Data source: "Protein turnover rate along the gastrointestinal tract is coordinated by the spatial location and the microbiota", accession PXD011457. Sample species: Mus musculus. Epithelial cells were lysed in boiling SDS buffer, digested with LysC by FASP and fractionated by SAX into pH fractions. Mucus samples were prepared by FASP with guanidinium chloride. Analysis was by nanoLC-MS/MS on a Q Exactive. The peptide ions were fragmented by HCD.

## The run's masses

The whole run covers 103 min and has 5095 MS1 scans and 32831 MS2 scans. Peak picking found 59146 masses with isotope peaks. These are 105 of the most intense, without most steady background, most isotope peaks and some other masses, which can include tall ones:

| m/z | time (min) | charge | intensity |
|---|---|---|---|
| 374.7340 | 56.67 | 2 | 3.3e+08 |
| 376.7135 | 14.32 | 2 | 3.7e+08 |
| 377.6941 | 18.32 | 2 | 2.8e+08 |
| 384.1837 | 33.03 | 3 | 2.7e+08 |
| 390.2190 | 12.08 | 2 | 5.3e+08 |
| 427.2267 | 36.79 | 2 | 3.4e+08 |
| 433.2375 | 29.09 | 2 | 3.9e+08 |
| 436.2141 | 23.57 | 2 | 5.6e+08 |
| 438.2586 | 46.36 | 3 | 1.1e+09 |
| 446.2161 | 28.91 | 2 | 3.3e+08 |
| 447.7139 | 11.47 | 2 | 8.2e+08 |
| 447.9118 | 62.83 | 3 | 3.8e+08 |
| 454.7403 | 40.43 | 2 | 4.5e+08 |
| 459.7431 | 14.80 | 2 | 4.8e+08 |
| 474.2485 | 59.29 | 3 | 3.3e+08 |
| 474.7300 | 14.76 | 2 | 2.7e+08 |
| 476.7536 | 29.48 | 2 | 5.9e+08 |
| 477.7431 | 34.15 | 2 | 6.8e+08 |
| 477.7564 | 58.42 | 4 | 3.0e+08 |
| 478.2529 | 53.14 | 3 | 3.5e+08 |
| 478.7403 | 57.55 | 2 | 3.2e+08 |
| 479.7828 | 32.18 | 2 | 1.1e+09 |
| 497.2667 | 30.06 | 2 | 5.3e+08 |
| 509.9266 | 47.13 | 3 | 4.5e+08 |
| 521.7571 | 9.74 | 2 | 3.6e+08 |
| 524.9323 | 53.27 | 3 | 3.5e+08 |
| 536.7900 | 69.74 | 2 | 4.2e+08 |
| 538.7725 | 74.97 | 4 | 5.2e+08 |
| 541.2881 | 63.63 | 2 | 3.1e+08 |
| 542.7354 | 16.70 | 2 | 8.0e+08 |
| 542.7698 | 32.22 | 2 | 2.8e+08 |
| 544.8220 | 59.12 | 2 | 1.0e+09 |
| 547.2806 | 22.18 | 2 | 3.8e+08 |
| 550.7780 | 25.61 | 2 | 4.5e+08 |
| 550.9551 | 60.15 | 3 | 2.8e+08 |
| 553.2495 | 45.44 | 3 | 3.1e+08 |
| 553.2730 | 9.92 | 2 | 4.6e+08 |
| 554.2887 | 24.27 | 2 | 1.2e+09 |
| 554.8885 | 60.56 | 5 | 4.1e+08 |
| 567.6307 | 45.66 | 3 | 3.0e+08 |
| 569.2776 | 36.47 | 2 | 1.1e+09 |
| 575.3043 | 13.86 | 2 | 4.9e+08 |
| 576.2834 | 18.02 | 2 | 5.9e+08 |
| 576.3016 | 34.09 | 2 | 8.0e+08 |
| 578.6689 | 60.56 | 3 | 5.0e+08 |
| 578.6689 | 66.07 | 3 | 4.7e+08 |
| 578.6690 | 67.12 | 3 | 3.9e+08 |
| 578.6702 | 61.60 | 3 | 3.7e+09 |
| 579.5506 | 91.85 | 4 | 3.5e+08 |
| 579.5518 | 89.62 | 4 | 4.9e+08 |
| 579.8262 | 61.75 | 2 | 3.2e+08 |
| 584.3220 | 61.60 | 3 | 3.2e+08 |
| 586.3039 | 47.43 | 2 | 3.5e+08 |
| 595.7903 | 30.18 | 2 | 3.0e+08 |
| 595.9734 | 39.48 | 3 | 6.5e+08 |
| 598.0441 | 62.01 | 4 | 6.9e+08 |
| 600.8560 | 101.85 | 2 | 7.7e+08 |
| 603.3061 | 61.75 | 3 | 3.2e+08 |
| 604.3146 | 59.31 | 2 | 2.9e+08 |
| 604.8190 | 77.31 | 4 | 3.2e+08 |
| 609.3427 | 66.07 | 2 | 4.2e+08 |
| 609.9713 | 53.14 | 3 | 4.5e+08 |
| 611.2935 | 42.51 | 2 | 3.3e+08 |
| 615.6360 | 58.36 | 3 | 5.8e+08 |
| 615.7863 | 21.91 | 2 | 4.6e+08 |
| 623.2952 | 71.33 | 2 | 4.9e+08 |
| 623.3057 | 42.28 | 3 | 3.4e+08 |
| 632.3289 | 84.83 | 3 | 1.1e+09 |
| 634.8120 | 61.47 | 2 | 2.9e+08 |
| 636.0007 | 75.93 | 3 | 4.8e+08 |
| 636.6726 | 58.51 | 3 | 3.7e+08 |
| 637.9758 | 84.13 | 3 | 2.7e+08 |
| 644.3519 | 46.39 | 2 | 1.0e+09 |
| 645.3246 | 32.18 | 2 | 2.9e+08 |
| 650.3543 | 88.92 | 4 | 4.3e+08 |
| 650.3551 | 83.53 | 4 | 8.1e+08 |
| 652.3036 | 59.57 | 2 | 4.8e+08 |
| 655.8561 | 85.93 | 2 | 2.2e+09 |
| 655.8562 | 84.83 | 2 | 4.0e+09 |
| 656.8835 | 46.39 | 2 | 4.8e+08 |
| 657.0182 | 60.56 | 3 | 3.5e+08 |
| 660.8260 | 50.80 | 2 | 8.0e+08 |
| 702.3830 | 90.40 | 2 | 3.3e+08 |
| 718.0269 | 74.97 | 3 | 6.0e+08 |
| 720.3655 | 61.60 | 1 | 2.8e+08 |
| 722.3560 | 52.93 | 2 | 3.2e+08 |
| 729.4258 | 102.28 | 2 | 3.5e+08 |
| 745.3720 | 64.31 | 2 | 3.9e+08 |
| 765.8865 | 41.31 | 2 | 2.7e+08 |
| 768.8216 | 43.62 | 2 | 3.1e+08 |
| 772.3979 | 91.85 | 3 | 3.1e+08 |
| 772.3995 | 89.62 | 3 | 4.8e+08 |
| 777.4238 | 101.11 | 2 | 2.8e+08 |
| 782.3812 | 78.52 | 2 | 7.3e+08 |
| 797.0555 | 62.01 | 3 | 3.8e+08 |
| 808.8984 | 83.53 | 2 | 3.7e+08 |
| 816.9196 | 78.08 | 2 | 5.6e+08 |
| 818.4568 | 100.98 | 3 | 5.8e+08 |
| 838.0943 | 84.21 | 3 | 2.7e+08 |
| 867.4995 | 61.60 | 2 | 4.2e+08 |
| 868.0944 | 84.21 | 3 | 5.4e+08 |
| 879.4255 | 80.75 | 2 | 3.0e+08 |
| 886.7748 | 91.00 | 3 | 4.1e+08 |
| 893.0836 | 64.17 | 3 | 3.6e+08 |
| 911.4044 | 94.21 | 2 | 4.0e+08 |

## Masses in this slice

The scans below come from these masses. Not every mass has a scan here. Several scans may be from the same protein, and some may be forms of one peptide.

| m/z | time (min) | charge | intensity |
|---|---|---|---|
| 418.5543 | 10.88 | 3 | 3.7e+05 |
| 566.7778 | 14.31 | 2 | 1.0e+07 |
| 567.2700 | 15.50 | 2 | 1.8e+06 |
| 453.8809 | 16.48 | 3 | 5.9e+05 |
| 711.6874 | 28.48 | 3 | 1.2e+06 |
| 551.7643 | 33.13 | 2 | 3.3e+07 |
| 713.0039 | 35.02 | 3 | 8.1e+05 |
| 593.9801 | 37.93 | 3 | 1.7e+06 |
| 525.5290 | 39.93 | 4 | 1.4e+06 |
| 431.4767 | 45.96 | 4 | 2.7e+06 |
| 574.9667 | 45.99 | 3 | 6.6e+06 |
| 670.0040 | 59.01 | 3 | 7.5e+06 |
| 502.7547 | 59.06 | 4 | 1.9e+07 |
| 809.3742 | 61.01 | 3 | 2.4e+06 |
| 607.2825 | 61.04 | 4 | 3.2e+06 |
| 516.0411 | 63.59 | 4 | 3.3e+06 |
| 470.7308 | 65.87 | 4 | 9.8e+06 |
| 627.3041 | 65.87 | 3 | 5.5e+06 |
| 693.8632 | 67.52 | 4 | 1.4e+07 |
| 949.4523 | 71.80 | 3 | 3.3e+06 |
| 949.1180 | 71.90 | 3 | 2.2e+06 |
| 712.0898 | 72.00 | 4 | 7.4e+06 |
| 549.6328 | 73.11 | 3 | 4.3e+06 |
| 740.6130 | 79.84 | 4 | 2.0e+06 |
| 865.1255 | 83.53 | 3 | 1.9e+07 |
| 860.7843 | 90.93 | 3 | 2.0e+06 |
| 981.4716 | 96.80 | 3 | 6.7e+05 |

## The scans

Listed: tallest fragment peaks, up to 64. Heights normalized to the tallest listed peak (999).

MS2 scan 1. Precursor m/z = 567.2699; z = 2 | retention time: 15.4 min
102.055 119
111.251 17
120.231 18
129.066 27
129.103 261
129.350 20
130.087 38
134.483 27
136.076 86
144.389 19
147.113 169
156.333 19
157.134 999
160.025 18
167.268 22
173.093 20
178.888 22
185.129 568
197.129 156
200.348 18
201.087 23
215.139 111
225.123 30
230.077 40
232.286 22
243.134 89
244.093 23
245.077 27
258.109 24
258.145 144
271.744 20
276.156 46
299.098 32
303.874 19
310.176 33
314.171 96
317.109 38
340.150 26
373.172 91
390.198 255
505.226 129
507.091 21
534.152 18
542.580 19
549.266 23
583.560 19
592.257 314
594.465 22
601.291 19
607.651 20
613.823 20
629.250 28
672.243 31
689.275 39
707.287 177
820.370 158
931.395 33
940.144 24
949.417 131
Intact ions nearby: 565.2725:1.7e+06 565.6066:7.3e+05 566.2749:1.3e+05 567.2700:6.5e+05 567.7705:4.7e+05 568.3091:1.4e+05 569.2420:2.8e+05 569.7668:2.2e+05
Peaks accounted for: 147.113 = y1 +K; 276.156 = y2 +E; 390.198 = y3 +N; 505.226 = y4 +N(+0.98); 592.257 = y5 +S; 707.287 = y6 +D; 820.370 = y7 +L; 949.417 = y8 +E; 185.129 = b2 +AL; 314.171 = b3 +E; 129.103 = y1-H2O; 130.087 = y1-NH3; 258.145 = y2-H2O; 373.172 = y3-NH3; 689.275 = y6-H2O; 931.395 = y8-H2O; 157.134 = a2; 215.139 = LE-CO internal; 225.123 = LE-H2O internal; 230.077 = N(+0.98)N internal; 243.134 = LE internal; 244.093 = NE internal; 299.098 = SN(+0.98)N-H2O internal; 317.109 = SN(+0.98)N internal; 102.055 = imm. E
Candidate peptides:
* ALELDSN(+0.98)NEK, 0.95
Protein: Peptidyl-prolyl cis-trans isomerase FKBP4 (Fkbp4, P30416)

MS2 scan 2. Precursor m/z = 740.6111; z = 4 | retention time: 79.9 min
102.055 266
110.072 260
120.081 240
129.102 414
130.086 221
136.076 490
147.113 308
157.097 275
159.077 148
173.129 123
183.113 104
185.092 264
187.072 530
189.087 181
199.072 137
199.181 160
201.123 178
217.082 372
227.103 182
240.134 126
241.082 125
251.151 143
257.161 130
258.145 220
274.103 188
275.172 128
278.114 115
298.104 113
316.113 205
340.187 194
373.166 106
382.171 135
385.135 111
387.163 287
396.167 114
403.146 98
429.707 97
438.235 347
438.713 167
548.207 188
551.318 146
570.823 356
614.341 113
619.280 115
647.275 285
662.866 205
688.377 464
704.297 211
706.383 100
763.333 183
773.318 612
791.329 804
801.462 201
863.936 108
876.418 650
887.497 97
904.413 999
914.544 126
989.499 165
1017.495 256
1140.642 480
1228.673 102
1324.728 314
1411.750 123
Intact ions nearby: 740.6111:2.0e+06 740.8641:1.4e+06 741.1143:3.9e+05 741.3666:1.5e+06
Peaks accounted for: 147.113 = y1 +K; 275.172 = y2 +Q; 438.235 = y3 +Y; 551.318 = y4 +L; 688.377 = y5 +H; 801.462 = y6 +I; 914.544 = y7 +L; 1140.642 = y9 +PE; 570.823 = y9^2+; 614.341 = y10^2+ +S; 1324.728 = y11 +P; 662.866 = y11^2+; 1411.750 = y12 +S; 706.383 = y12^2+; 863.936 = y15^2+ +GEE; 548.207 = b4; 647.275 = b5 +V; 704.297 = b6 +G; 791.329 = b7 +S; 396.167 = b7^2+; 904.413 = b8 +I; 1017.495 = b9 +L; 129.102 = y1-H2O; 130.086 = y1-NH3; 257.161 = y2-H2O; 258.145 = y2-NH3; 773.318 = b7-H2O; 387.163 = b7-H2O^2+; 619.280 = a5; 763.333 = a7; 876.418 = a8; 989.499 = a9; 157.097 = VG internal; 159.077 = EG-CO internal; 173.129 = SI-CO internal; 183.113 = SI-H2O internal; 185.092 = SP internal; 187.072 = EG internal; 189.087 = SE-CO internal; 199.072 = SE-H2O internal; 201.123 = SI internal; 217.082 = SE internal; 227.103 = PE internal; 251.151 = IH internal; 274.103 = SEG internal; 298.104 = EGE-H2O internal; 316.113 = EGE internal; 340.187 = PEL internal; 403.146 = SEGE internal; 102.055 = imm. E; 110.072 = imm. H; 136.076 = imm. Y
Candidate peptides:
* C(+57.02)RC(+57.02)AVGSILSEGEESPSPELIHLYQK, 0.99
Protein: Testis-expressed protein 264 homolog (Tex264, E9Q137)

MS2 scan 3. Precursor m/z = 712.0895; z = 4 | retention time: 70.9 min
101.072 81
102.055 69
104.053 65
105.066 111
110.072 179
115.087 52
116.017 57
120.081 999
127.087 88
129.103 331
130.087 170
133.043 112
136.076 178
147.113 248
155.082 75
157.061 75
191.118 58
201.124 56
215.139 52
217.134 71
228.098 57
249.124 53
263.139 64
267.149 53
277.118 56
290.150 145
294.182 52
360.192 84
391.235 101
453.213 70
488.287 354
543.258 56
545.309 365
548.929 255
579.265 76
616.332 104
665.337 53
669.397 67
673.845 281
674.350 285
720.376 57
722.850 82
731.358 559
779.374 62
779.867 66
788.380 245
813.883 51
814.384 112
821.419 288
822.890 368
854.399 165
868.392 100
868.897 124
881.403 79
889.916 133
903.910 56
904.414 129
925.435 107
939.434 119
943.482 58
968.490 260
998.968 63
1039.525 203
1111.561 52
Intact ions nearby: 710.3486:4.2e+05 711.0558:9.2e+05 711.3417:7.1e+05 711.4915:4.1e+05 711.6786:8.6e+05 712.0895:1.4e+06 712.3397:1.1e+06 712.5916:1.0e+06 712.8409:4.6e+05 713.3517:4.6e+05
Peaks accounted for: 147.113 = y1 +K; 294.182 = y2 +F; 391.235 = y3 +P; 488.287 = y4 +P; 545.309 = y5 +G; 674.350 = y6 +E; 821.419 = y7 +F; 968.490 = y8 +F; 1039.525 = y9 +A; 616.332 = b11^2+; 673.845 = b12^2+ +D; 731.358 = b13^2+ +D; 788.380 = b14^2+ +N; 868.392 = b15^2+ +C(+57.02); 579.265 = b15^3+; 903.910 = b16^2+ +A; 939.434 = b17^2+ +A; 129.103 = y1-H2O; 130.087 = y1-NH3; 665.337 = b12-NH3^2+; 722.850 = b13-NH3^2+; 779.374 = b14-H2O^2+; 779.867 = b14-NH3^2+; 101.072 = a1; 127.087 = GP-CO internal; 155.082 = GP internal; 249.124 = FE-CO internal; 277.118 = FE internal; 290.150 = AAF internal; 102.055 = imm. E; 120.081 = imm. F; 133.043 = imm. C(cam); 136.076 = imm. Y; 868.897 = b15^2+ isotope
Candidate peptides:
* QTRPYRLATGSDDNC(+57.02)AAFFEGPPFK, 0.99
Protein: WD repeat-containing protein 1 (Wdr1, O88342)

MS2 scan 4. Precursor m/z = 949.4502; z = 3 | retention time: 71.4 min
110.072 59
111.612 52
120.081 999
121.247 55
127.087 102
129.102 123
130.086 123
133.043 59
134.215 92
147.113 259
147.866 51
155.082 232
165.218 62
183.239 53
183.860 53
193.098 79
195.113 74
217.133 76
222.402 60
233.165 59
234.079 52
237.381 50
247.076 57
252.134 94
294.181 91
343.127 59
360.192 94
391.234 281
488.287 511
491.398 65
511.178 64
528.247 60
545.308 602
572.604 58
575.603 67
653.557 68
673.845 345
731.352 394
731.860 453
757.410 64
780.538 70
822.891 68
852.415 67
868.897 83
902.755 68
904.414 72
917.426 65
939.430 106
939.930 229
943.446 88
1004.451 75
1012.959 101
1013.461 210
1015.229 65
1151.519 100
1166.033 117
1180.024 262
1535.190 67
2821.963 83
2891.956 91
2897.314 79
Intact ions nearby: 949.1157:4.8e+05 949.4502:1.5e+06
Compared with scan 3, the neutral mass is about 1.00 Da heavier. The peaks in common include that scan's b12^2+, b13^2+, y1, y2, y3, y4 and y5. Moved by the same mass, divided by the ion's charge: that scan's b16^2+ to 904.414, b17^2+ to 939.930.
Peaks accounted for: 147.113 = y1 +K; 294.181 = y2 +F; 391.234 = y3 +P; 488.287 = y4 +P; 545.308 = y5 +G; 673.845 = b12^2+; 731.352 = b13^2+ +D; 904.414 = b16^2+ +N(+0.98)C(+57.02)A; 939.930 = b17^2+ +A; 1013.461 = b18^2+ +F; 1151.519 = b20^2+ +FE; 1180.024 = b21^2+ +G; 129.102 = y1-H2O; 130.086 = y1-NH3; 1004.451 = b18-H2O^2+; 943.446 = p-H2O^3+; 127.087 = GP-CO internal; 155.082 = GP internal; 195.113 = PP internal; 252.134 = GPP internal; 120.081 = imm. F; 133.043 = imm. C(cam); 731.860 = b13^2+ isotope
Candidate peptides:
* QTRPYRLATGSDDN(+0.98)C(+57.02)AAFFEGPPFK, 0.85
Protein: WD repeat-containing protein 1 (Wdr1, O88342)

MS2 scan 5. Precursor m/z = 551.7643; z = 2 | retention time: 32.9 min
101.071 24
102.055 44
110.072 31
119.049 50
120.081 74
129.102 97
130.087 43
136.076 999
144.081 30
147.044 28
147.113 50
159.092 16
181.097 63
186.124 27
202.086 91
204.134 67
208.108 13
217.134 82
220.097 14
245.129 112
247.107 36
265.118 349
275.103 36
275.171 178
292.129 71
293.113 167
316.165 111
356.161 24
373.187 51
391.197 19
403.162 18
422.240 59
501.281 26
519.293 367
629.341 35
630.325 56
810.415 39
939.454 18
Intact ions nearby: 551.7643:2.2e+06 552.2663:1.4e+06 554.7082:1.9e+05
Peaks accounted for: 147.113 = y1 +K; 204.134 = y2 +G; 275.171 = y3 +A; 422.240 = y4 +F; 519.293 = y5 +P; 810.415 = y7 +YQ; 939.454 = y8 +E; 293.113 = b2 +YE; 129.102 = y1-H2O; 130.087 = y1-NH3; 186.124 = y2-H2O; 630.325 = y6-NH3; 275.103 = b2-H2O; 265.118 = a2; 217.134 = PF-CO internal; 245.129 = PF internal; 292.129 = YQ internal; 316.165 = PFA internal; 373.187 = QPF internal; 101.071 = imm. Q; 102.055 = imm. E; 120.081 = imm. F; 136.076 = imm. Y
Candidate peptides:
* YEYQPFAGK, 0.99
Protein: WD repeat-containing protein 1 (Wdr1, O88342)

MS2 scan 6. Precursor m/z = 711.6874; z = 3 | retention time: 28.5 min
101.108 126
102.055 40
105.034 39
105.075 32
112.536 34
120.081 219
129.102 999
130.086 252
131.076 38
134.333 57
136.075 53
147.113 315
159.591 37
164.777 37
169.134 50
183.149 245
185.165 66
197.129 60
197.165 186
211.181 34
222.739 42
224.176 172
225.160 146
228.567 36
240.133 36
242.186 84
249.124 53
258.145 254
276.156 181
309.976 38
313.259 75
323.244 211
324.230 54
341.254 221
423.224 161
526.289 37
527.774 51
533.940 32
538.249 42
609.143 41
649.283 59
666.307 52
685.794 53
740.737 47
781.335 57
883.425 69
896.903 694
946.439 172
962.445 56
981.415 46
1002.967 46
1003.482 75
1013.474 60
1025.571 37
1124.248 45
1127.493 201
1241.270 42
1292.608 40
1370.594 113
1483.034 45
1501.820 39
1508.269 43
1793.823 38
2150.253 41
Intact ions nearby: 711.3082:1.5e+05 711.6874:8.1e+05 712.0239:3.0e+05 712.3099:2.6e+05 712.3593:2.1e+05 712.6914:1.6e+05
Peaks accounted for: 147.113 = y1 +K; 276.156 = y2 +E; 423.224 = y3 +F; 538.249 = y4 +D; 666.307 = y5 +Q; 781.335 = y6 +D; 981.415 = y8 +AE; 896.903 = y15^2+; 946.439 = y16^2+ +V; 242.186 = b2 +KL; 341.254 = b3 +V; 129.102 = y1-H2O; 130.086 = y1-NH3; 258.145 = y2-H2O; 649.283 = y5-NH3; 224.176 = b2-H2O; 225.160 = b2-NH3; 323.244 = b3-H2O; 324.230 = b3-NH3; 101.108 = a1; 313.259 = a3; 169.134 = VP-CO internal; 197.129 = VP internal; 102.055 = imm. E; 120.081 = imm. F
Candidate peptides:
* KLVPVERNSEAEDQDFEK, 0.99
Protein: Elongin-A (Eloa, Q8CB77)

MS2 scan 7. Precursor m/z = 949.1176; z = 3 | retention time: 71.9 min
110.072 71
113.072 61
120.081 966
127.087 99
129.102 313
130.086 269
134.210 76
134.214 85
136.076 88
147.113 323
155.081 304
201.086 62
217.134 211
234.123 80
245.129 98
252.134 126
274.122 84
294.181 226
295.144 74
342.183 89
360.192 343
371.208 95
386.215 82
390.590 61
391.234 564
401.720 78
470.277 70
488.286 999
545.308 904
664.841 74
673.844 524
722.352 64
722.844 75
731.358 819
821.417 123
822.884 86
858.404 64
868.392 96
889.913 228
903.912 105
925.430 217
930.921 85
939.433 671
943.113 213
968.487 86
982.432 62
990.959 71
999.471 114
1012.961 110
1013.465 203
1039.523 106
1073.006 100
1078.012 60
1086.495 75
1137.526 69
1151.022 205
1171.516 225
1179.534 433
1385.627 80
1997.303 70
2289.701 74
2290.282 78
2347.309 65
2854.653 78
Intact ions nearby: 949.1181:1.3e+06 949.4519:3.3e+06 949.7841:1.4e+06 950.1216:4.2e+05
The same neutral mass as scan 3, at another charge. Recurring here: scan 3's y1, y2, y3, y4, y5, y7, y8 and y9.
Peaks accounted for: 147.113 = y1 +K; 294.181 = y2 +F; 391.234 = y3 +P; 488.286 = y4 +P; 545.308 = y5 +G; 821.417 = y7 +FE; 968.487 = y8 +F; 1039.523 = y9 +A; 386.215 = b3 +QTR; 401.720 = b6^2+ +PYR; 673.844 = b12^2+; 731.358 = b13^2+ +D; 868.392 = b15^2+ +NC(+57.02); 903.912 = b16^2+ +A; 939.433 = b17^2+ +A; 1012.961 = b18^2+ +F; 1086.495 = b19^2+ +F; 1151.022 = b20^2+ +E; 1179.534 = b21^2+ +G; 129.102 = y1-H2O; 130.086 = y1-NH3; 470.277 = y4-H2O; 664.841 = b12-H2O^2+; 722.352 = b13-H2O^2+; 722.844 = b13-NH3^2+; 930.921 = b17-NH3^2+; 943.113 = p-H2O^3+; 127.087 = GP-CO internal; 155.081 = GP internal; 217.134 = PF-CO internal; 245.129 = PF internal; 252.134 = GPP internal; 295.144 = FF internal; 342.183 = PPF internal; 120.081 = imm. F; 136.076 = imm. Y; 1013.465 = b18^2+ isotope
Candidate peptides:
* QTRPYRLATGSDDNC(+57.02)AAFFEGPPFK, 0.99
Protein: WD repeat-containing protein 1 (Wdr1, O88342)

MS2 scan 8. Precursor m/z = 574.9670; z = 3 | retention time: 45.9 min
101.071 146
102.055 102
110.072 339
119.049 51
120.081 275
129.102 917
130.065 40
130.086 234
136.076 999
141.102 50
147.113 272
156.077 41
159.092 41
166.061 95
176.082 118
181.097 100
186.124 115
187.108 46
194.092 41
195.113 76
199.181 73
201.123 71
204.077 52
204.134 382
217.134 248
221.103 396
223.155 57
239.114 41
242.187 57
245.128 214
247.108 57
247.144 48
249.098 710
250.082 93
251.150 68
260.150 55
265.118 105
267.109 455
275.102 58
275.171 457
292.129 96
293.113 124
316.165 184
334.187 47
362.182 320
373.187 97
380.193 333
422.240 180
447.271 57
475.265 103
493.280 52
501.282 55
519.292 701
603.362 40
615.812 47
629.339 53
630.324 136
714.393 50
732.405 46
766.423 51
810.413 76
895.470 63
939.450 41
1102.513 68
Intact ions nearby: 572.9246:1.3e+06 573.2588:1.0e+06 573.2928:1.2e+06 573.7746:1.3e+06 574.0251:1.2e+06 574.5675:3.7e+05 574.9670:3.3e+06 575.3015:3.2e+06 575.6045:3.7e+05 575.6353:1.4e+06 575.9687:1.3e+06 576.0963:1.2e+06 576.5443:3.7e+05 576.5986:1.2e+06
Relative to scan 5, the neutral mass is about 620.37 Da heavier. Shared peaks include scan 5's y1, y2, y3, y4, y5, y7 and y8.
Peaks accounted for: 147.113 = y1 +K; 204.134 = y2 +G; 275.171 = y3 +A; 422.240 = y4 +F; 519.292 = y5 +P; 260.150 = y5^2+; 810.413 = y7 +YQ; 939.450 = y8 +E; 1102.513 = y9 +Y; 615.812 = y10^2+ +K; 267.109 = b2 +EH; 380.193 = b3 +L; 493.280 = b4 +L; 247.144 = b4^2+; 129.102 = y1-H2O; 130.086 = y1-NH3; 186.124 = y2-H2O; 187.108 = y2-NH3; 630.324 = y6-NH3; 249.098 = b2-H2O; 362.182 = b3-H2O; 475.265 = b4-H2O; 603.362 = b5-H2O; 766.423 = b6-H2O; 895.470 = b7-H2O; 102.055 = a1; 239.114 = a2; 217.134 = PF-CO internal; 223.155 = HL-CO internal; 242.187 = LK internal; 245.128 = PF internal; 251.150 = HL internal; 265.118 = YE-CO internal; 275.102 = YE-H2O internal; 292.129 = YQ internal; 293.113 = YE internal; 316.165 = PFA internal; 373.187 = QPF internal; 101.071 = imm. Q; 110.072 = imm. H; 120.081 = imm. F; 136.076 = imm. Y
Candidate peptides:
* EHLLKYEYQPFAGK, 0.99
Protein: WD repeat-containing protein 1 (Wdr1, O88342)

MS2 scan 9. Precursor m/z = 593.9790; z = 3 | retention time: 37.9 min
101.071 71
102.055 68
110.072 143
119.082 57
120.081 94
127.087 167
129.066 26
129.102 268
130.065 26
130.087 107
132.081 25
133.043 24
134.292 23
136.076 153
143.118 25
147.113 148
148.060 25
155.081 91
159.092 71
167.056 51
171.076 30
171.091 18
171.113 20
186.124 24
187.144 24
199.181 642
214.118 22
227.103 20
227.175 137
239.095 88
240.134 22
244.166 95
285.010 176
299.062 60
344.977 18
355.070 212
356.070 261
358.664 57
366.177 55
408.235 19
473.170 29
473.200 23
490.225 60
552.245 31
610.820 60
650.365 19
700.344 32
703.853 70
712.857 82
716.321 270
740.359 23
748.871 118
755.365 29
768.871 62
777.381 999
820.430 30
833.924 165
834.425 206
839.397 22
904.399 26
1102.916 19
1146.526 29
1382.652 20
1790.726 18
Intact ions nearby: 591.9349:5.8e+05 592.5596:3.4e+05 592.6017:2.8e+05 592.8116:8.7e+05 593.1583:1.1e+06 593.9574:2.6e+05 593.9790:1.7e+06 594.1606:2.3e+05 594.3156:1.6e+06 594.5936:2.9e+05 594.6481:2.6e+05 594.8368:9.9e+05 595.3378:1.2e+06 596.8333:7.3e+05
Peaks accounted for: 148.060 = y1 +E; 490.225 = y4 +RGE; 716.321 = y6 +PE; 358.664 = y6^2+; 904.399 = y8 +ST; 1146.526 = y10 +EL; 700.344 = y12^2+ +PR; 748.871 = y13^2+ +P; 777.381 = y14^2+ +G; 833.924 = y15^2+ +L; 227.175 = b2 +LL; 473.200 = y4-NH3; 1382.652 = y12-NH3; 740.359 = y13-NH3^2+; 768.871 = y14-NH3^2+; 199.181 = a2; 127.087 = GP-CO internal; 143.118 = LG-CO internal; 155.081 = GP internal; 171.113 = LG internal; 227.103 = PE internal; 408.235 = GPPR internal; 102.055 = imm. E; 834.425 = y15^2+ isotope
Candidate peptides:
* LLGPPRELSTPERGEE, 0.99
Protein: Testis-expressed protein 264 homolog (Tex264, E9Q137)

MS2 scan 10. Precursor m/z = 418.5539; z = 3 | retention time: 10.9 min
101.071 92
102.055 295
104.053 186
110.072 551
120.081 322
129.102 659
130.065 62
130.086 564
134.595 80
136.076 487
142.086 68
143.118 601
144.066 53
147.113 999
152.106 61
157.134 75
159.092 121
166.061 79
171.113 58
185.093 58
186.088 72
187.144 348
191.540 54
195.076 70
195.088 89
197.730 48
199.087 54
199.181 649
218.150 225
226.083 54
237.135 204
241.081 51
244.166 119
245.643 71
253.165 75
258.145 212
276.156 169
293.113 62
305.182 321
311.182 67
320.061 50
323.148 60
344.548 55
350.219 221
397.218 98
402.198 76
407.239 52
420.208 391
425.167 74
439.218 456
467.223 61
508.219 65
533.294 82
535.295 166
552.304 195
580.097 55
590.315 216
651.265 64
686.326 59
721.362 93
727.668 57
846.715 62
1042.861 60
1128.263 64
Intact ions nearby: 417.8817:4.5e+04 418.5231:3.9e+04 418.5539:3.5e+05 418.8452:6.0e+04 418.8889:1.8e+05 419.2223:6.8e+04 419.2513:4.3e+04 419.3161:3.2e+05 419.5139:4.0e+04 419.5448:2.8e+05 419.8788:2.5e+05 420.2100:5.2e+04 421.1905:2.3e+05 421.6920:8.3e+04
Peaks accounted for: 147.113 = y1 +K; 218.150 = y2 +A; 305.182 = y3 +S; 420.208 = y4 +D; 533.294 = y5 +L; 590.315 = y6 +G; 350.219 = b3 +LVH; 407.239 = b4 +G; 535.295 = b5 +Q; 721.362 = b7 +EG; 129.102 = y1-H2O; 130.086 = y1-NH3; 402.198 = y4-H2O; 258.145 = y5-H2O^2+; 323.148 = HGQ internal; 101.071 = imm. Q; 102.055 = imm. E; 110.072 = imm. H
Candidate peptides:
* LVHGQEGLDSAK, 0.99
Protein: Tyrosine--tRNA ligase, mitochondrial (Yars2, Q8BYL4)

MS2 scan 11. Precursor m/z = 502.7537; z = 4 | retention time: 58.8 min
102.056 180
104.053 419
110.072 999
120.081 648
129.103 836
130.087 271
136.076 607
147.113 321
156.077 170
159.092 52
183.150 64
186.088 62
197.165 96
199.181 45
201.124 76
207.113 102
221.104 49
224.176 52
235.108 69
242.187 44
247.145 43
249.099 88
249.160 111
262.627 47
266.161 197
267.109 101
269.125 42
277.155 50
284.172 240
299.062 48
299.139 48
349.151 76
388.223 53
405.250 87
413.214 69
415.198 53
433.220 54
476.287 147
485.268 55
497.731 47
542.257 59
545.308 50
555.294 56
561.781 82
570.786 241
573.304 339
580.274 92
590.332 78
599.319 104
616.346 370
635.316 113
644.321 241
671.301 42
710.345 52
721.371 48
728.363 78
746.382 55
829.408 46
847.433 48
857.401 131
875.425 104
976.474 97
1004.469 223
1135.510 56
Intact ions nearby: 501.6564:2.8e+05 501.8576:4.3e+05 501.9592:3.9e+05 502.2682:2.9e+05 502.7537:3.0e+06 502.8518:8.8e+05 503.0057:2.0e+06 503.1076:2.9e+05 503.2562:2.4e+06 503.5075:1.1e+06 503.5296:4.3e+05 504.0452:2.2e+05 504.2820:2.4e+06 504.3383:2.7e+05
Peaks accounted for: 147.113 = y1 +K; 284.172 = y2 +H; 413.214 = y3 +E; 207.113 = y3^2+; 542.257 = y4 +E; 671.301 = y5 +E; 570.786 = y9^2+; 644.321 = y10^2+ +F; 242.187 = b2 +KL; 405.250 = b3 +Y; 476.287 = b4 +A; 590.332 = b5 +N; 721.371 = b6 +M; 129.103 = y1-H2O; 130.087 = y1-NH3; 266.161 = y2-H2O; 262.627 = y4-H2O^2+; 561.781 = y9-H2O^2+; 635.316 = y10-H2O^2+; 224.176 = b2-H2O; 388.223 = b3-NH3; 573.304 = b5-NH3; 186.088 = AN internal; 235.108 = YA internal; 249.099 = EH-H2O internal; 249.160 = LY-CO internal; 267.109 = EH internal; 277.155 = LY internal; 349.151 = YAN internal; 433.220 = FER internal; 102.056 = imm. E; 104.053 = imm. M; 110.072 = imm. H; 120.081 = imm. F; 136.076 = imm. Y
Candidate peptides:
* KLYANMFERLAEEEHK, 0.99
Protein: Peptidyl-prolyl cis-trans isomerase FKBP4 (Fkbp4, P30416)

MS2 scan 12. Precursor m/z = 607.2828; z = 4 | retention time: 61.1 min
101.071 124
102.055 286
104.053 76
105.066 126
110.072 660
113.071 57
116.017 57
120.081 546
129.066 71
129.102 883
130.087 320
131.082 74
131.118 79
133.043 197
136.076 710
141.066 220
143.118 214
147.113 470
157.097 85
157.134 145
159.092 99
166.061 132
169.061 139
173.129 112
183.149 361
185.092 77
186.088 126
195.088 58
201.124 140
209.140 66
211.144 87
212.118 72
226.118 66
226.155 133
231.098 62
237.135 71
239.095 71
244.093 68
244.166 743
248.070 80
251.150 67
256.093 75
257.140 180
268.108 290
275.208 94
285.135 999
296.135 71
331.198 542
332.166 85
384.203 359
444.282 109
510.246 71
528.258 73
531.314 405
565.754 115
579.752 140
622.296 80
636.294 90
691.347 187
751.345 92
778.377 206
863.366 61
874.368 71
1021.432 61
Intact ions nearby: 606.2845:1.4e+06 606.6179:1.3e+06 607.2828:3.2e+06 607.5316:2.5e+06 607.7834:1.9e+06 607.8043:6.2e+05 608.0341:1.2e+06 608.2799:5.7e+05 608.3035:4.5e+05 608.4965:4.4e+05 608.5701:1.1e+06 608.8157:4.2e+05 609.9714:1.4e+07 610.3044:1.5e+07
Peaks accounted for: 147.113 = y1 +K; 244.166 = y2 +P; 331.198 = y3 +S; 444.282 = y4 +I; 531.314 = y5 +S; 691.347 = y6 +C(+57.02); 778.377 = y7 +S; 285.135 = b2 +FH; 384.203 = b3 +V; 528.258 = b5 +GS; 863.366 = b8 +YGD; 1021.432 = b10 +TG; 579.752 = b11^2+ +H; 636.294 = b12^2+ +L; 129.102 = y1-H2O; 130.087 = y1-NH3; 226.155 = y2-H2O; 157.097 = y3-H2O^2+; 510.246 = b5-H2O; 751.345 = b14-H2O^2+; 257.140 = a2; 173.129 = SI-CO internal; 185.092 = SP internal; 195.088 = GH internal; 201.124 = SI internal; 209.140 = HV-CO internal; 231.098 = TE internal; 237.135 = HV internal; 248.070 = SC(+57.02) internal; 251.150 = HL internal; 296.135 = TGH internal; 102.055 = imm. E; 110.072 = imm. H; 120.081 = imm. F; 133.043 = imm. C(cam); 136.076 = imm. Y
Candidate peptides:
* FHVGSYGDTGHLFTESC(+57.02)SISPK, 0.99
Protein: Testis-expressed protein 264 homolog (Tex264, E9Q137)

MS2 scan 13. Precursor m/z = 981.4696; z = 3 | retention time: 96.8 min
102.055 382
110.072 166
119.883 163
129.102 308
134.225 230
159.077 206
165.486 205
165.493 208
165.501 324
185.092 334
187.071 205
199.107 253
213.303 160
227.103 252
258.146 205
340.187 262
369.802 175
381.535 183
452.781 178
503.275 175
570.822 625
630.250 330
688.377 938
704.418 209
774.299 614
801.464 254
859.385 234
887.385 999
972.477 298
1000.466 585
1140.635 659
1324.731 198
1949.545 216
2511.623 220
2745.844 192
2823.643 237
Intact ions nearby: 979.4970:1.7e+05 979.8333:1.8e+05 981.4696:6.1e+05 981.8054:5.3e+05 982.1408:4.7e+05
Peaks accounted for: 688.377 = y5; 801.464 = y6 +I; 1140.635 = y9 +PEL; 570.822 = y9^2+; 1324.731 = y11 +PS; 630.250 = b5; 774.299 = b7 +GS; 887.385 = b8 +I; 1000.466 = b9 +L; 129.102 = y1-H2O; 258.146 = y2-NH3; 859.385 = a8; 972.477 = a9; 159.077 = EG-CO internal; 185.092 = SP internal; 187.071 = EG internal; 199.107 = PE-CO internal; 227.103 = PE internal; 340.187 = PEL internal; 102.055 = imm. E; 110.072 = imm. H
Candidate peptides:
* C(+39.99)RC(+57.02)AVGSILSEGEESPSPELIHLYQK, 0.35
Protein: Testis-expressed protein 264 homolog (Tex264, E9Q137), if the peptide is right

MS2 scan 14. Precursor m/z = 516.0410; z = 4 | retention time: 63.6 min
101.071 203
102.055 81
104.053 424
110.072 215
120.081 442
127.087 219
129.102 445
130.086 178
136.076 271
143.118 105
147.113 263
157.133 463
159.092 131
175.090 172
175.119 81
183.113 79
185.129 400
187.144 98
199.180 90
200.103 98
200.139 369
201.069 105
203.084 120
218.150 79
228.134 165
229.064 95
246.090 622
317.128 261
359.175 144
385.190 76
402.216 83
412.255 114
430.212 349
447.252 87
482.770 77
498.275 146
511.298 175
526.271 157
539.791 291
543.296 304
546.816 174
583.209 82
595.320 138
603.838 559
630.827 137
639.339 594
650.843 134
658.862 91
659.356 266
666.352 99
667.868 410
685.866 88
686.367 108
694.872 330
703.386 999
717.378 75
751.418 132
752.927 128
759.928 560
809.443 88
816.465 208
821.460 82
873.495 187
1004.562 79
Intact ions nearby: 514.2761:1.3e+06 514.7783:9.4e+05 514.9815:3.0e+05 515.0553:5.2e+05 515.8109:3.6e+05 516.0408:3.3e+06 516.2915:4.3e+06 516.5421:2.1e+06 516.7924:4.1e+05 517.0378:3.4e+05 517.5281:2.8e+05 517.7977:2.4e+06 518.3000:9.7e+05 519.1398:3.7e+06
Peaks accounted for: 147.113 = y1 +K; 511.298 = y8^2+; 546.816 = y9^2+ +A; 603.838 = y10^2+ +N; 667.868 = y11^2+ +Q; 703.386 = y12^2+ +A; 759.928 = y13^2+ +L; 816.465 = y14^2+ +I; 873.495 = y15^2+ +N; 185.129 = b2 +LA; 430.212 = b4 +MN; 543.296 = b5 +I; 129.102 = y1-H2O; 130.086 = y1-NH3; 200.139 = y3-NH3^2+; 1004.562 = y8-NH3; 595.320 = y10-NH3^2+; 658.862 = y11-H2O^2+; 659.356 = y11-NH3^2+; 694.872 = y12-NH3^2+; 751.418 = y13-NH3^2+; 526.271 = b5-NH3; 157.133 = a2; 402.216 = a4; 175.090 = AM-CO internal; 200.103 = AQ internal; 203.084 = AM internal; 228.134 = NI internal; 246.090 = MN internal; 317.128 = AMN internal; 359.175 = MNI internal; 412.255 = NILA internal; 101.071 = imm. Q; 104.053 = imm. M; 120.081 = imm. F
Candidate peptides:
* LAMNILAQNASRNTFLRK, 0.99
Protein: 1-phosphatidylinositol 4,5-bisphosphate phosphodiesterase beta-3 (Plcb3, P51432)

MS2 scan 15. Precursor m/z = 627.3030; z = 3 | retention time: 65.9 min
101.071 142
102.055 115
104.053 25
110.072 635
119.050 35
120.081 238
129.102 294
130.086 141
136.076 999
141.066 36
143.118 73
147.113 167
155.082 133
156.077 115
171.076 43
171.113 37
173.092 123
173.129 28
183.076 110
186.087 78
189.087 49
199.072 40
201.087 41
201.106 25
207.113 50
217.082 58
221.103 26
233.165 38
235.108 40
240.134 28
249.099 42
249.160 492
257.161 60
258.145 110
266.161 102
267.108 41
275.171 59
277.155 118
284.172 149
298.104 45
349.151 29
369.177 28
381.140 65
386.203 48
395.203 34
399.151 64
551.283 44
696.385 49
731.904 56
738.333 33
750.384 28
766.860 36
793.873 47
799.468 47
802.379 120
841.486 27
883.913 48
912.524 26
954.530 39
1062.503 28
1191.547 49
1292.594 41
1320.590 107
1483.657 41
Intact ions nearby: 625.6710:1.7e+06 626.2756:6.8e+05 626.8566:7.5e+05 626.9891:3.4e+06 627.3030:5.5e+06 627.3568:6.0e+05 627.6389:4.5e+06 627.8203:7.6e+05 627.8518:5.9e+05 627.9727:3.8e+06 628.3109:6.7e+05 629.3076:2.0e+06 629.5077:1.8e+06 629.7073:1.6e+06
Compared with scan 11, the neutral mass is about 128.10 Da lighter. Recurring here: that scan's y1, y2 and y3^2+. Shifted by that mass: that scan's b3 to 277.155 (b2 here).
Peaks accounted for: 147.113 = y1 +K; 284.172 = y2 +H; 207.113 = y3^2+ +E; 766.860 = y12^2+; 802.379 = y13^2+ +A; 883.913 = y14^2+ +Y; 277.155 = b2 +LY; 129.102 = y1-H2O; 130.086 = y1-NH3; 266.161 = y2-H2O; 395.203 = y3-H2O; 793.873 = y13-NH3^2+; 249.160 = a2; 173.092 = AE-CO internal; 183.076 = AE-H2O internal; 186.087 = AN internal; 201.087 = AE internal; 235.108 = YA internal; 249.099 = EH-H2O internal; 267.108 = EH internal; 349.151 = YAN internal; 102.055 = imm. E; 104.053 = imm. M; 110.072 = imm. H; 120.081 = imm. F; 136.076 = imm. Y
Candidate peptides:
* LYANMFERLAEEEHK, 0.90
Protein: Peptidyl-prolyl cis-trans isomerase FKBP4 (Fkbp4, P30416)

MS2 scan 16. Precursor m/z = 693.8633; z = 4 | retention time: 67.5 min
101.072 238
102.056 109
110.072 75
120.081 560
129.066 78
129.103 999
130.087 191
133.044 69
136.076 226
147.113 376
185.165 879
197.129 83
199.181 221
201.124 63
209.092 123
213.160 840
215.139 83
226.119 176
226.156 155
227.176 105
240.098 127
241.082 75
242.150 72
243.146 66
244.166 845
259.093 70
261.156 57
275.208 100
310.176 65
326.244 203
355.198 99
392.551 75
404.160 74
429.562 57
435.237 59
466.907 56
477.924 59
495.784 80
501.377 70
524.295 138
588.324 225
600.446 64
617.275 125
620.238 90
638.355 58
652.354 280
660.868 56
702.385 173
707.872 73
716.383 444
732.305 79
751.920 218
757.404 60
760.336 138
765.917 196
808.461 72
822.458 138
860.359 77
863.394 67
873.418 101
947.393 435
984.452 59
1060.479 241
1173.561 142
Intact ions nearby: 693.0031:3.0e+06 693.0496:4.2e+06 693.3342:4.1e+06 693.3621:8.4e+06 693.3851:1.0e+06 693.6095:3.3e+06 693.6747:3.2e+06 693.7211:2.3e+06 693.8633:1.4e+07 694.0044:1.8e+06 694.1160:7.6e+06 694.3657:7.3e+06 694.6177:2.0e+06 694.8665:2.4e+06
Peaks accounted for: 147.113 = y1 +K; 244.166 = y2 +P; 760.336 = y6; 873.418 = y7 +L; 495.784 = b8^2+; 524.295 = b9^2+ +G; 588.324 = b10^2+ +Q; 392.551 = b10^3+; 652.354 = b11^2+ +Q; 435.237 = b11^3+; 716.383 = b12^2+ +Q; 477.924 = b12^3+; 765.917 = b13^2+ +V; 822.458 = b14^2+ +L; 129.103 = y1-H2O; 130.087 = y1-NH3; 226.156 = y2-H2O; 355.198 = y3-H2O; 984.452 = y8-NH3; 707.872 = b12-NH3^2+; 757.404 = b13-NH3^2+; 101.072 = a1; 102.056 = imm. E; 110.072 = imm. H
Candidate peptides:
* QRHERLVAGQQQVLQQLEEEEPK, 0.99
Protein: 1-phosphatidylinositol 4,5-bisphosphate phosphodiesterase beta-3 (Plcb3, P51432)

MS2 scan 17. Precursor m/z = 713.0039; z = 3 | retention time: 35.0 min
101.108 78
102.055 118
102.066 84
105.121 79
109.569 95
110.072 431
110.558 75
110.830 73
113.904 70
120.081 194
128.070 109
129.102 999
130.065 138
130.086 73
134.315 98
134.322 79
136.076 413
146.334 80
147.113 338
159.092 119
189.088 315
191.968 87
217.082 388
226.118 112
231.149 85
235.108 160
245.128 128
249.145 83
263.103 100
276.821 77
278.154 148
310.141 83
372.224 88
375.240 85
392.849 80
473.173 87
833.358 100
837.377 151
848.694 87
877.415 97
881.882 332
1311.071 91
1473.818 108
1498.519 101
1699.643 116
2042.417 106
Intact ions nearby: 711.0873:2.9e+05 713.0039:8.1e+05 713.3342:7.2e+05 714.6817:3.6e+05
Peaks accounted for: 147.113 = y1 +K; 278.154 = y2 +M; 837.377 = y7; 833.358 = y14^2+; 881.882 = y15^2+ +P; 375.240 = b3 +KVF; 129.102 = y1-H2O; 130.086 = y1-NH3; 310.141 = y5-NH3^2+; 101.108 = a1; 473.173 = PDEM internal; 102.055 = imm. E; 120.081 = imm. F
Candidate peptides:
* KVFPPDEMEQVSNKDDMK, 0.90
Protein: Mitochondrial carrier homolog 1 (Mtch1, Q791T5)

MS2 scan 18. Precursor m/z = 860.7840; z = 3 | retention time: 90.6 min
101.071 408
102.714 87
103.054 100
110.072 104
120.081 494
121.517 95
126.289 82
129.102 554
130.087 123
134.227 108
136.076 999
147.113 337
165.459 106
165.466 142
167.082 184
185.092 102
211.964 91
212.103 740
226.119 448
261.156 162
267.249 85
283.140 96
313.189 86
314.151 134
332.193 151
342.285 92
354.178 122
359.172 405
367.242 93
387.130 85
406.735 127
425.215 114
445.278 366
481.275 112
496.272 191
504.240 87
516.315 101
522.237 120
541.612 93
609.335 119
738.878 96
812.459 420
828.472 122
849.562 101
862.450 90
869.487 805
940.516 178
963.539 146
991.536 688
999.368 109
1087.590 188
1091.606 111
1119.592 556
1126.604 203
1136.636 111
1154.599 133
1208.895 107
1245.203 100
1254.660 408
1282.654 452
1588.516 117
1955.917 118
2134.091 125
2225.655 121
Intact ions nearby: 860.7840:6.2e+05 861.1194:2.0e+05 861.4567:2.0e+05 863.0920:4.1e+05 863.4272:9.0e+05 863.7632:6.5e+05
Peaks accounted for: 147.113 = y1 +K; 261.156 = y2 +N; 332.193 = y3 +A; 445.278 = y4 +L; 516.315 = y5 +A; 812.459 = y8 +PQA; 406.735 = y8^2+; 869.487 = y9 +G; 940.516 = y10 +A; 1087.590 = y11 +F; 226.119 = b3 +GAP; 828.472 = b8; 991.536 = b9 +Y; 496.272 = b9^2+; 1119.592 = b10 +Q; 1282.654 = b11 +Y; 129.102 = y1-H2O; 130.087 = y1-NH3; 101.071 = a2; 963.539 = a9; 1091.606 = a10; 1254.660 = a11; 167.082 = PS-H2O internal; 185.092 = PS internal; 212.103 = PN internal; 283.140 = GPQ internal; 354.178 = AGPQ internal; 359.172 = PNF internal; 481.275 = PQAAL internal; 522.237 = YPNF internal; 120.081 = imm. F; 136.076 = imm. Y
Candidate peptides:
* GAPSFVRLYQYPNFAGPQAALANK, 0.99
Protein: Eukaryotic translation initiation factor 2A (Eif2a, Q8BJW6)

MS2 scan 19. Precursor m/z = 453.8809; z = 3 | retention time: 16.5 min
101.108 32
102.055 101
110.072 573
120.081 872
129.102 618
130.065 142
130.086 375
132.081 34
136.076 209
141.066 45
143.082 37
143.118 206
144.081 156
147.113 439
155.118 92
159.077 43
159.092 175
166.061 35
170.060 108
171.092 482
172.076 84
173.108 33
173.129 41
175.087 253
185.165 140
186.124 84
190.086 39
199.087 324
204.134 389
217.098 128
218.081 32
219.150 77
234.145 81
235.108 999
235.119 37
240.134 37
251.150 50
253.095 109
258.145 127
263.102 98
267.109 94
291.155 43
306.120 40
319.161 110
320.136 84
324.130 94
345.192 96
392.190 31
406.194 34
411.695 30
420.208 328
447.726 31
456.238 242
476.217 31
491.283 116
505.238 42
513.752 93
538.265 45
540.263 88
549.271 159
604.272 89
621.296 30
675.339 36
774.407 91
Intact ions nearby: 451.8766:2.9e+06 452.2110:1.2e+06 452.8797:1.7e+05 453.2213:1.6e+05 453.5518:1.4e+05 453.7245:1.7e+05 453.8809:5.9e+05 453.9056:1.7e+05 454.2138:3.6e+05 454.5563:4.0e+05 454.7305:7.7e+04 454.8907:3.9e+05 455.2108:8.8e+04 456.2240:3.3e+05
Peaks accounted for: 147.113 = y1 +K; 675.339 = y5; 774.407 = y6 +V; 456.238 = y7^2+ +H; 513.752 = y8^2+ +D; 549.271 = y9^2+ +A; 263.102 = b2 +DF; 129.102 = y1-H2O; 130.086 = y1-NH3; 258.145 = y2-H2O; 447.726 = y7-NH3^2+; 505.238 = y8-NH3^2+; 540.263 = y9-H2O^2+; 235.108 = a2; 253.095 = DH internal; 324.130 = ADH internal; 101.108 = imm. K; 102.055 = imm. E; 110.072 = imm. H; 120.081 = imm. F
Candidate peptides:
* DFADHVRENEK, 0.99
Protein: Receptor-type tyrosine-protein phosphatase H (Ptprh, E9Q0N2)

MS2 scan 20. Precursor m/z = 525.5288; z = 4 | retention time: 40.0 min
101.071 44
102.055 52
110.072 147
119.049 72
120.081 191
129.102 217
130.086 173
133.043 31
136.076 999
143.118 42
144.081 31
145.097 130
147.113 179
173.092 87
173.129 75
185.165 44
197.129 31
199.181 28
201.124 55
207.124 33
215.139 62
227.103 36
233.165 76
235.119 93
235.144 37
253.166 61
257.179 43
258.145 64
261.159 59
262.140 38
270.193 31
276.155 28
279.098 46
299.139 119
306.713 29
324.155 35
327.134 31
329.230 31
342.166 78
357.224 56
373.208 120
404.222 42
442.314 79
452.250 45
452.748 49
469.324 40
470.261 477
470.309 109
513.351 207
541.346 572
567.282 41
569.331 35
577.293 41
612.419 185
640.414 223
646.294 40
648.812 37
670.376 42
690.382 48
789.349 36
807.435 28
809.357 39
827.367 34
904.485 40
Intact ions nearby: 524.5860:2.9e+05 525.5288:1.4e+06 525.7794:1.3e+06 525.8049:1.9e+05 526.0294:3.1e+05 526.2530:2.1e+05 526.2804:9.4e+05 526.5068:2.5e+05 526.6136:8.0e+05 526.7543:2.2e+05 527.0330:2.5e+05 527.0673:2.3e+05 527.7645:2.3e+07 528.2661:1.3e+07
Peaks accounted for: 147.113 = y1 +K; 276.155 = y2 +E; 373.208 = y3 +P; 470.261 = y4 +P; 569.331 = y5 +V; 670.376 = y6 +T; 807.435 = y7 +H; 404.222 = y7^2+; 904.485 = y8 +P; 452.748 = y8^2+; 567.282 = y10^2+ +DN; 648.812 = y11^2+ +Y; 270.193 = b2 +LR; 357.224 = b3 +S; 470.309 = b4 +I; 541.346 = b5 +A; 640.414 = b6 +V; 129.102 = y1-H2O; 130.086 = y1-NH3; 258.145 = y2-H2O; 452.250 = y4-H2O; 253.166 = b2-NH3; 329.230 = a3; 442.314 = a4; 513.351 = a5; 612.419 = a6; 173.129 = SI-CO internal; 197.129 = VP internal; 201.124 = SI internal; 207.124 = PH-CO internal; 227.103 = PE internal; 235.119 = PH internal; 279.098 = YD internal; 299.139 = YY-CO internal; 324.155 = PPE internal; 327.134 = YY internal; 102.055 = imm. E; 110.072 = imm. H; 136.076 = imm. Y
Candidate peptides:
* LRSIAVYYDNPHTVPPEK, 0.99
Protein: Testis-expressed protein 264 homolog (Tex264, E9Q137)

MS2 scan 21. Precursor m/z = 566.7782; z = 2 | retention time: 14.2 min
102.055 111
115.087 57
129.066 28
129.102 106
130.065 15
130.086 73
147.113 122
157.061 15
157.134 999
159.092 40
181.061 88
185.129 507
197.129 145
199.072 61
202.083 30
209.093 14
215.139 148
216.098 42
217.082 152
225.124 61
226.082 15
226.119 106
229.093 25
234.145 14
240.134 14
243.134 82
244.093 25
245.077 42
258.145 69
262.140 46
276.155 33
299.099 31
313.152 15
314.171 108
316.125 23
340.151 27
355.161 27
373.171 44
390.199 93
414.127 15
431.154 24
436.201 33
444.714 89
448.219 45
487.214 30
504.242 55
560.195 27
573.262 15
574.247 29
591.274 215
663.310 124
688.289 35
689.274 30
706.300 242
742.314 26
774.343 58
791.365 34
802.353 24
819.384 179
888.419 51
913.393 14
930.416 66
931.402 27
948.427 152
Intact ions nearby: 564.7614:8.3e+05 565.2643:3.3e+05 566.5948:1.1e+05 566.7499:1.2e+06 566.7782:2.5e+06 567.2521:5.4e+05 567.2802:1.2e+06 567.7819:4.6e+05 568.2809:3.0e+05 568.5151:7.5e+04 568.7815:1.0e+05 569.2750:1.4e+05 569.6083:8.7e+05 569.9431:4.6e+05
Relative to scan 1, the neutral mass is about 0.98 Da lighter. Recurring here: that scan's b2, b3, y1, y2 and y3. Shifted by that mass: that scan's y4 to 504.242, y5 to 591.274, y6 to 706.300, y7 to 819.384, y8 to 948.427.
Peaks accounted for: 147.113 = y1 +K; 276.155 = y2 +E; 390.199 = y3 +N; 504.242 = y4 +N; 591.274 = y5 +S; 706.300 = y6 +D; 819.384 = y7 +L; 948.427 = y8 +E; 185.129 = b2 +AL; 314.171 = b3 +E; 129.102 = y1-H2O; 130.086 = y1-NH3; 258.145 = y2-H2O; 373.171 = y3-NH3; 487.214 = y4-NH3; 573.262 = y5-H2O; 574.247 = y5-NH3; 688.289 = y6-H2O; 689.274 = y6-NH3; 802.353 = y7-NH3; 930.416 = y8-H2O; 931.402 = y8-NH3; 157.134 = a2; 202.083 = SN internal; 215.139 = LE-CO internal; 216.098 = NE-CO internal; 225.124 = LE-H2O internal; 226.082 = NE-H2O internal; 229.093 = NN internal; 243.134 = LE internal; 244.093 = NE internal; 316.125 = SNN internal; 431.154 = DSNN internal; 102.055 = imm. E
Candidate peptides:
* ALELDSNNEK, 0.99
Protein: Peptidyl-prolyl cis-trans isomerase FKBP4 (Fkbp4, P30416)

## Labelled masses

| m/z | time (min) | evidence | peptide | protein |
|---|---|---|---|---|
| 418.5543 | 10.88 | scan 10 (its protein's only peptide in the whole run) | LVHGQEGLDSAK | Yars2 (rests on one peptide) |
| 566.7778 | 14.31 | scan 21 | ALELDSNNEK | Fkbp4 |
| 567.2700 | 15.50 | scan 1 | ALELDSN(+0.98)NEK | Fkbp4 |
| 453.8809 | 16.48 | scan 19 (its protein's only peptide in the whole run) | DFADHVRENEK | Ptprh (rests on one peptide) |
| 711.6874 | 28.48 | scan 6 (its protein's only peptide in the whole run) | KLVPVERNSEAEDQDFEK | Eloa (rests on one peptide) |
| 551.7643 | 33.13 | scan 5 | YEYQPFAGK | Wdr1 |
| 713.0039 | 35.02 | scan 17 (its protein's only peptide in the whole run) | KVFPPDEMEQVSNKDDMK | Mtch1 (rests on one peptide) |
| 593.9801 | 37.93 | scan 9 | LLGPPRELSTPERGEE | Tex264 |
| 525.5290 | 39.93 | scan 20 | LRSIAVYYDNPHTVPPEK | Tex264 |
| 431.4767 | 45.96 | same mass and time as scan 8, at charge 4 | EHLLKYEYQPFAGK | Wdr1 |
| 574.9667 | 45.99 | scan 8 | EHLLKYEYQPFAGK | Wdr1 |
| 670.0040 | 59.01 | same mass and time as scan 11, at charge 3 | KLYANMFERLAEEEHK | Fkbp4 |
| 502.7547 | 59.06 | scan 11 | KLYANMFERLAEEEHK | Fkbp4 |
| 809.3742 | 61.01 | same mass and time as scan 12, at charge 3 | FHVGSYGDTGHLFTESC(+57.02)SISPK | Tex264 |
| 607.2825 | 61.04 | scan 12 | FHVGSYGDTGHLFTESC(+57.02)SISPK | Tex264 |
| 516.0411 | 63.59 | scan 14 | LAMNILAQNASRNTFLRK | Plcb3 |
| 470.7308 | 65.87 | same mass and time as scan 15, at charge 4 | LYANMFERLAEEEHK | Fkbp4 |
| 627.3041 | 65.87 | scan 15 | LYANMFERLAEEEHK | Fkbp4 |
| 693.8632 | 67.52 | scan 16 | QRHERLVAGQQQVLQQLEEEEPK | Plcb3 |
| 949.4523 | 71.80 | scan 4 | QTRPYRLATGSDDN(+0.98)C(+57.02)AAFFEGPPFK | Wdr1 |
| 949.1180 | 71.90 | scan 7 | QTRPYRLATGSDDNC(+57.02)AAFFEGPPFK | Wdr1 |
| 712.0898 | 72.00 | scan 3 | QTRPYRLATGSDDNC(+57.02)AAFFEGPPFK | Wdr1 |
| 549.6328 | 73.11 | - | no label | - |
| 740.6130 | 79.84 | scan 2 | C(+57.02)RC(+57.02)AVGSILSEGEESPSPELIHLYQK | Tex264 |
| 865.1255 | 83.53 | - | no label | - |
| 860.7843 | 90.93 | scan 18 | GAPSFVRLYQYPNFAGPQAALANK | Eif2a |
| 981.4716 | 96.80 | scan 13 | C(+39.99)RC(+57.02)AVGSILSEGEESPSPELIHLYQK (only a guess) | Tex264, if the peptide is right |

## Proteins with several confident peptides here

- Scans 1, 11, 15 and 21: 3 peptides of Peptidyl-prolyl cis-trans isomerase FKBP4 (Fkbp4, P30416). These scans cover residues 345-354 and 409-424 of its 458 residues.
- Scans 2, 9, 12 and 20: 4 peptides of Testis-expressed protein 264 homolog (Tex264, E9Q137). These scans cover residues 52-117 and 294-309 of its 309 residues. Scan 13 may belong here too.
- Scans 3, 4, 5, 7 and 8: 3 peptides of WD repeat-containing protein 1 (Wdr1, O88342). These scans cover residues 91-104 and 156-180 of its 606 residues.
- Scans 14 and 16: 2 peptides of 1-phosphatidylinositol 4,5-bisphosphate phosphodiesterase beta-3 (Plcb3, P51432). These scans cover residues 138-155 and 1145-1167 of its 1234 residues.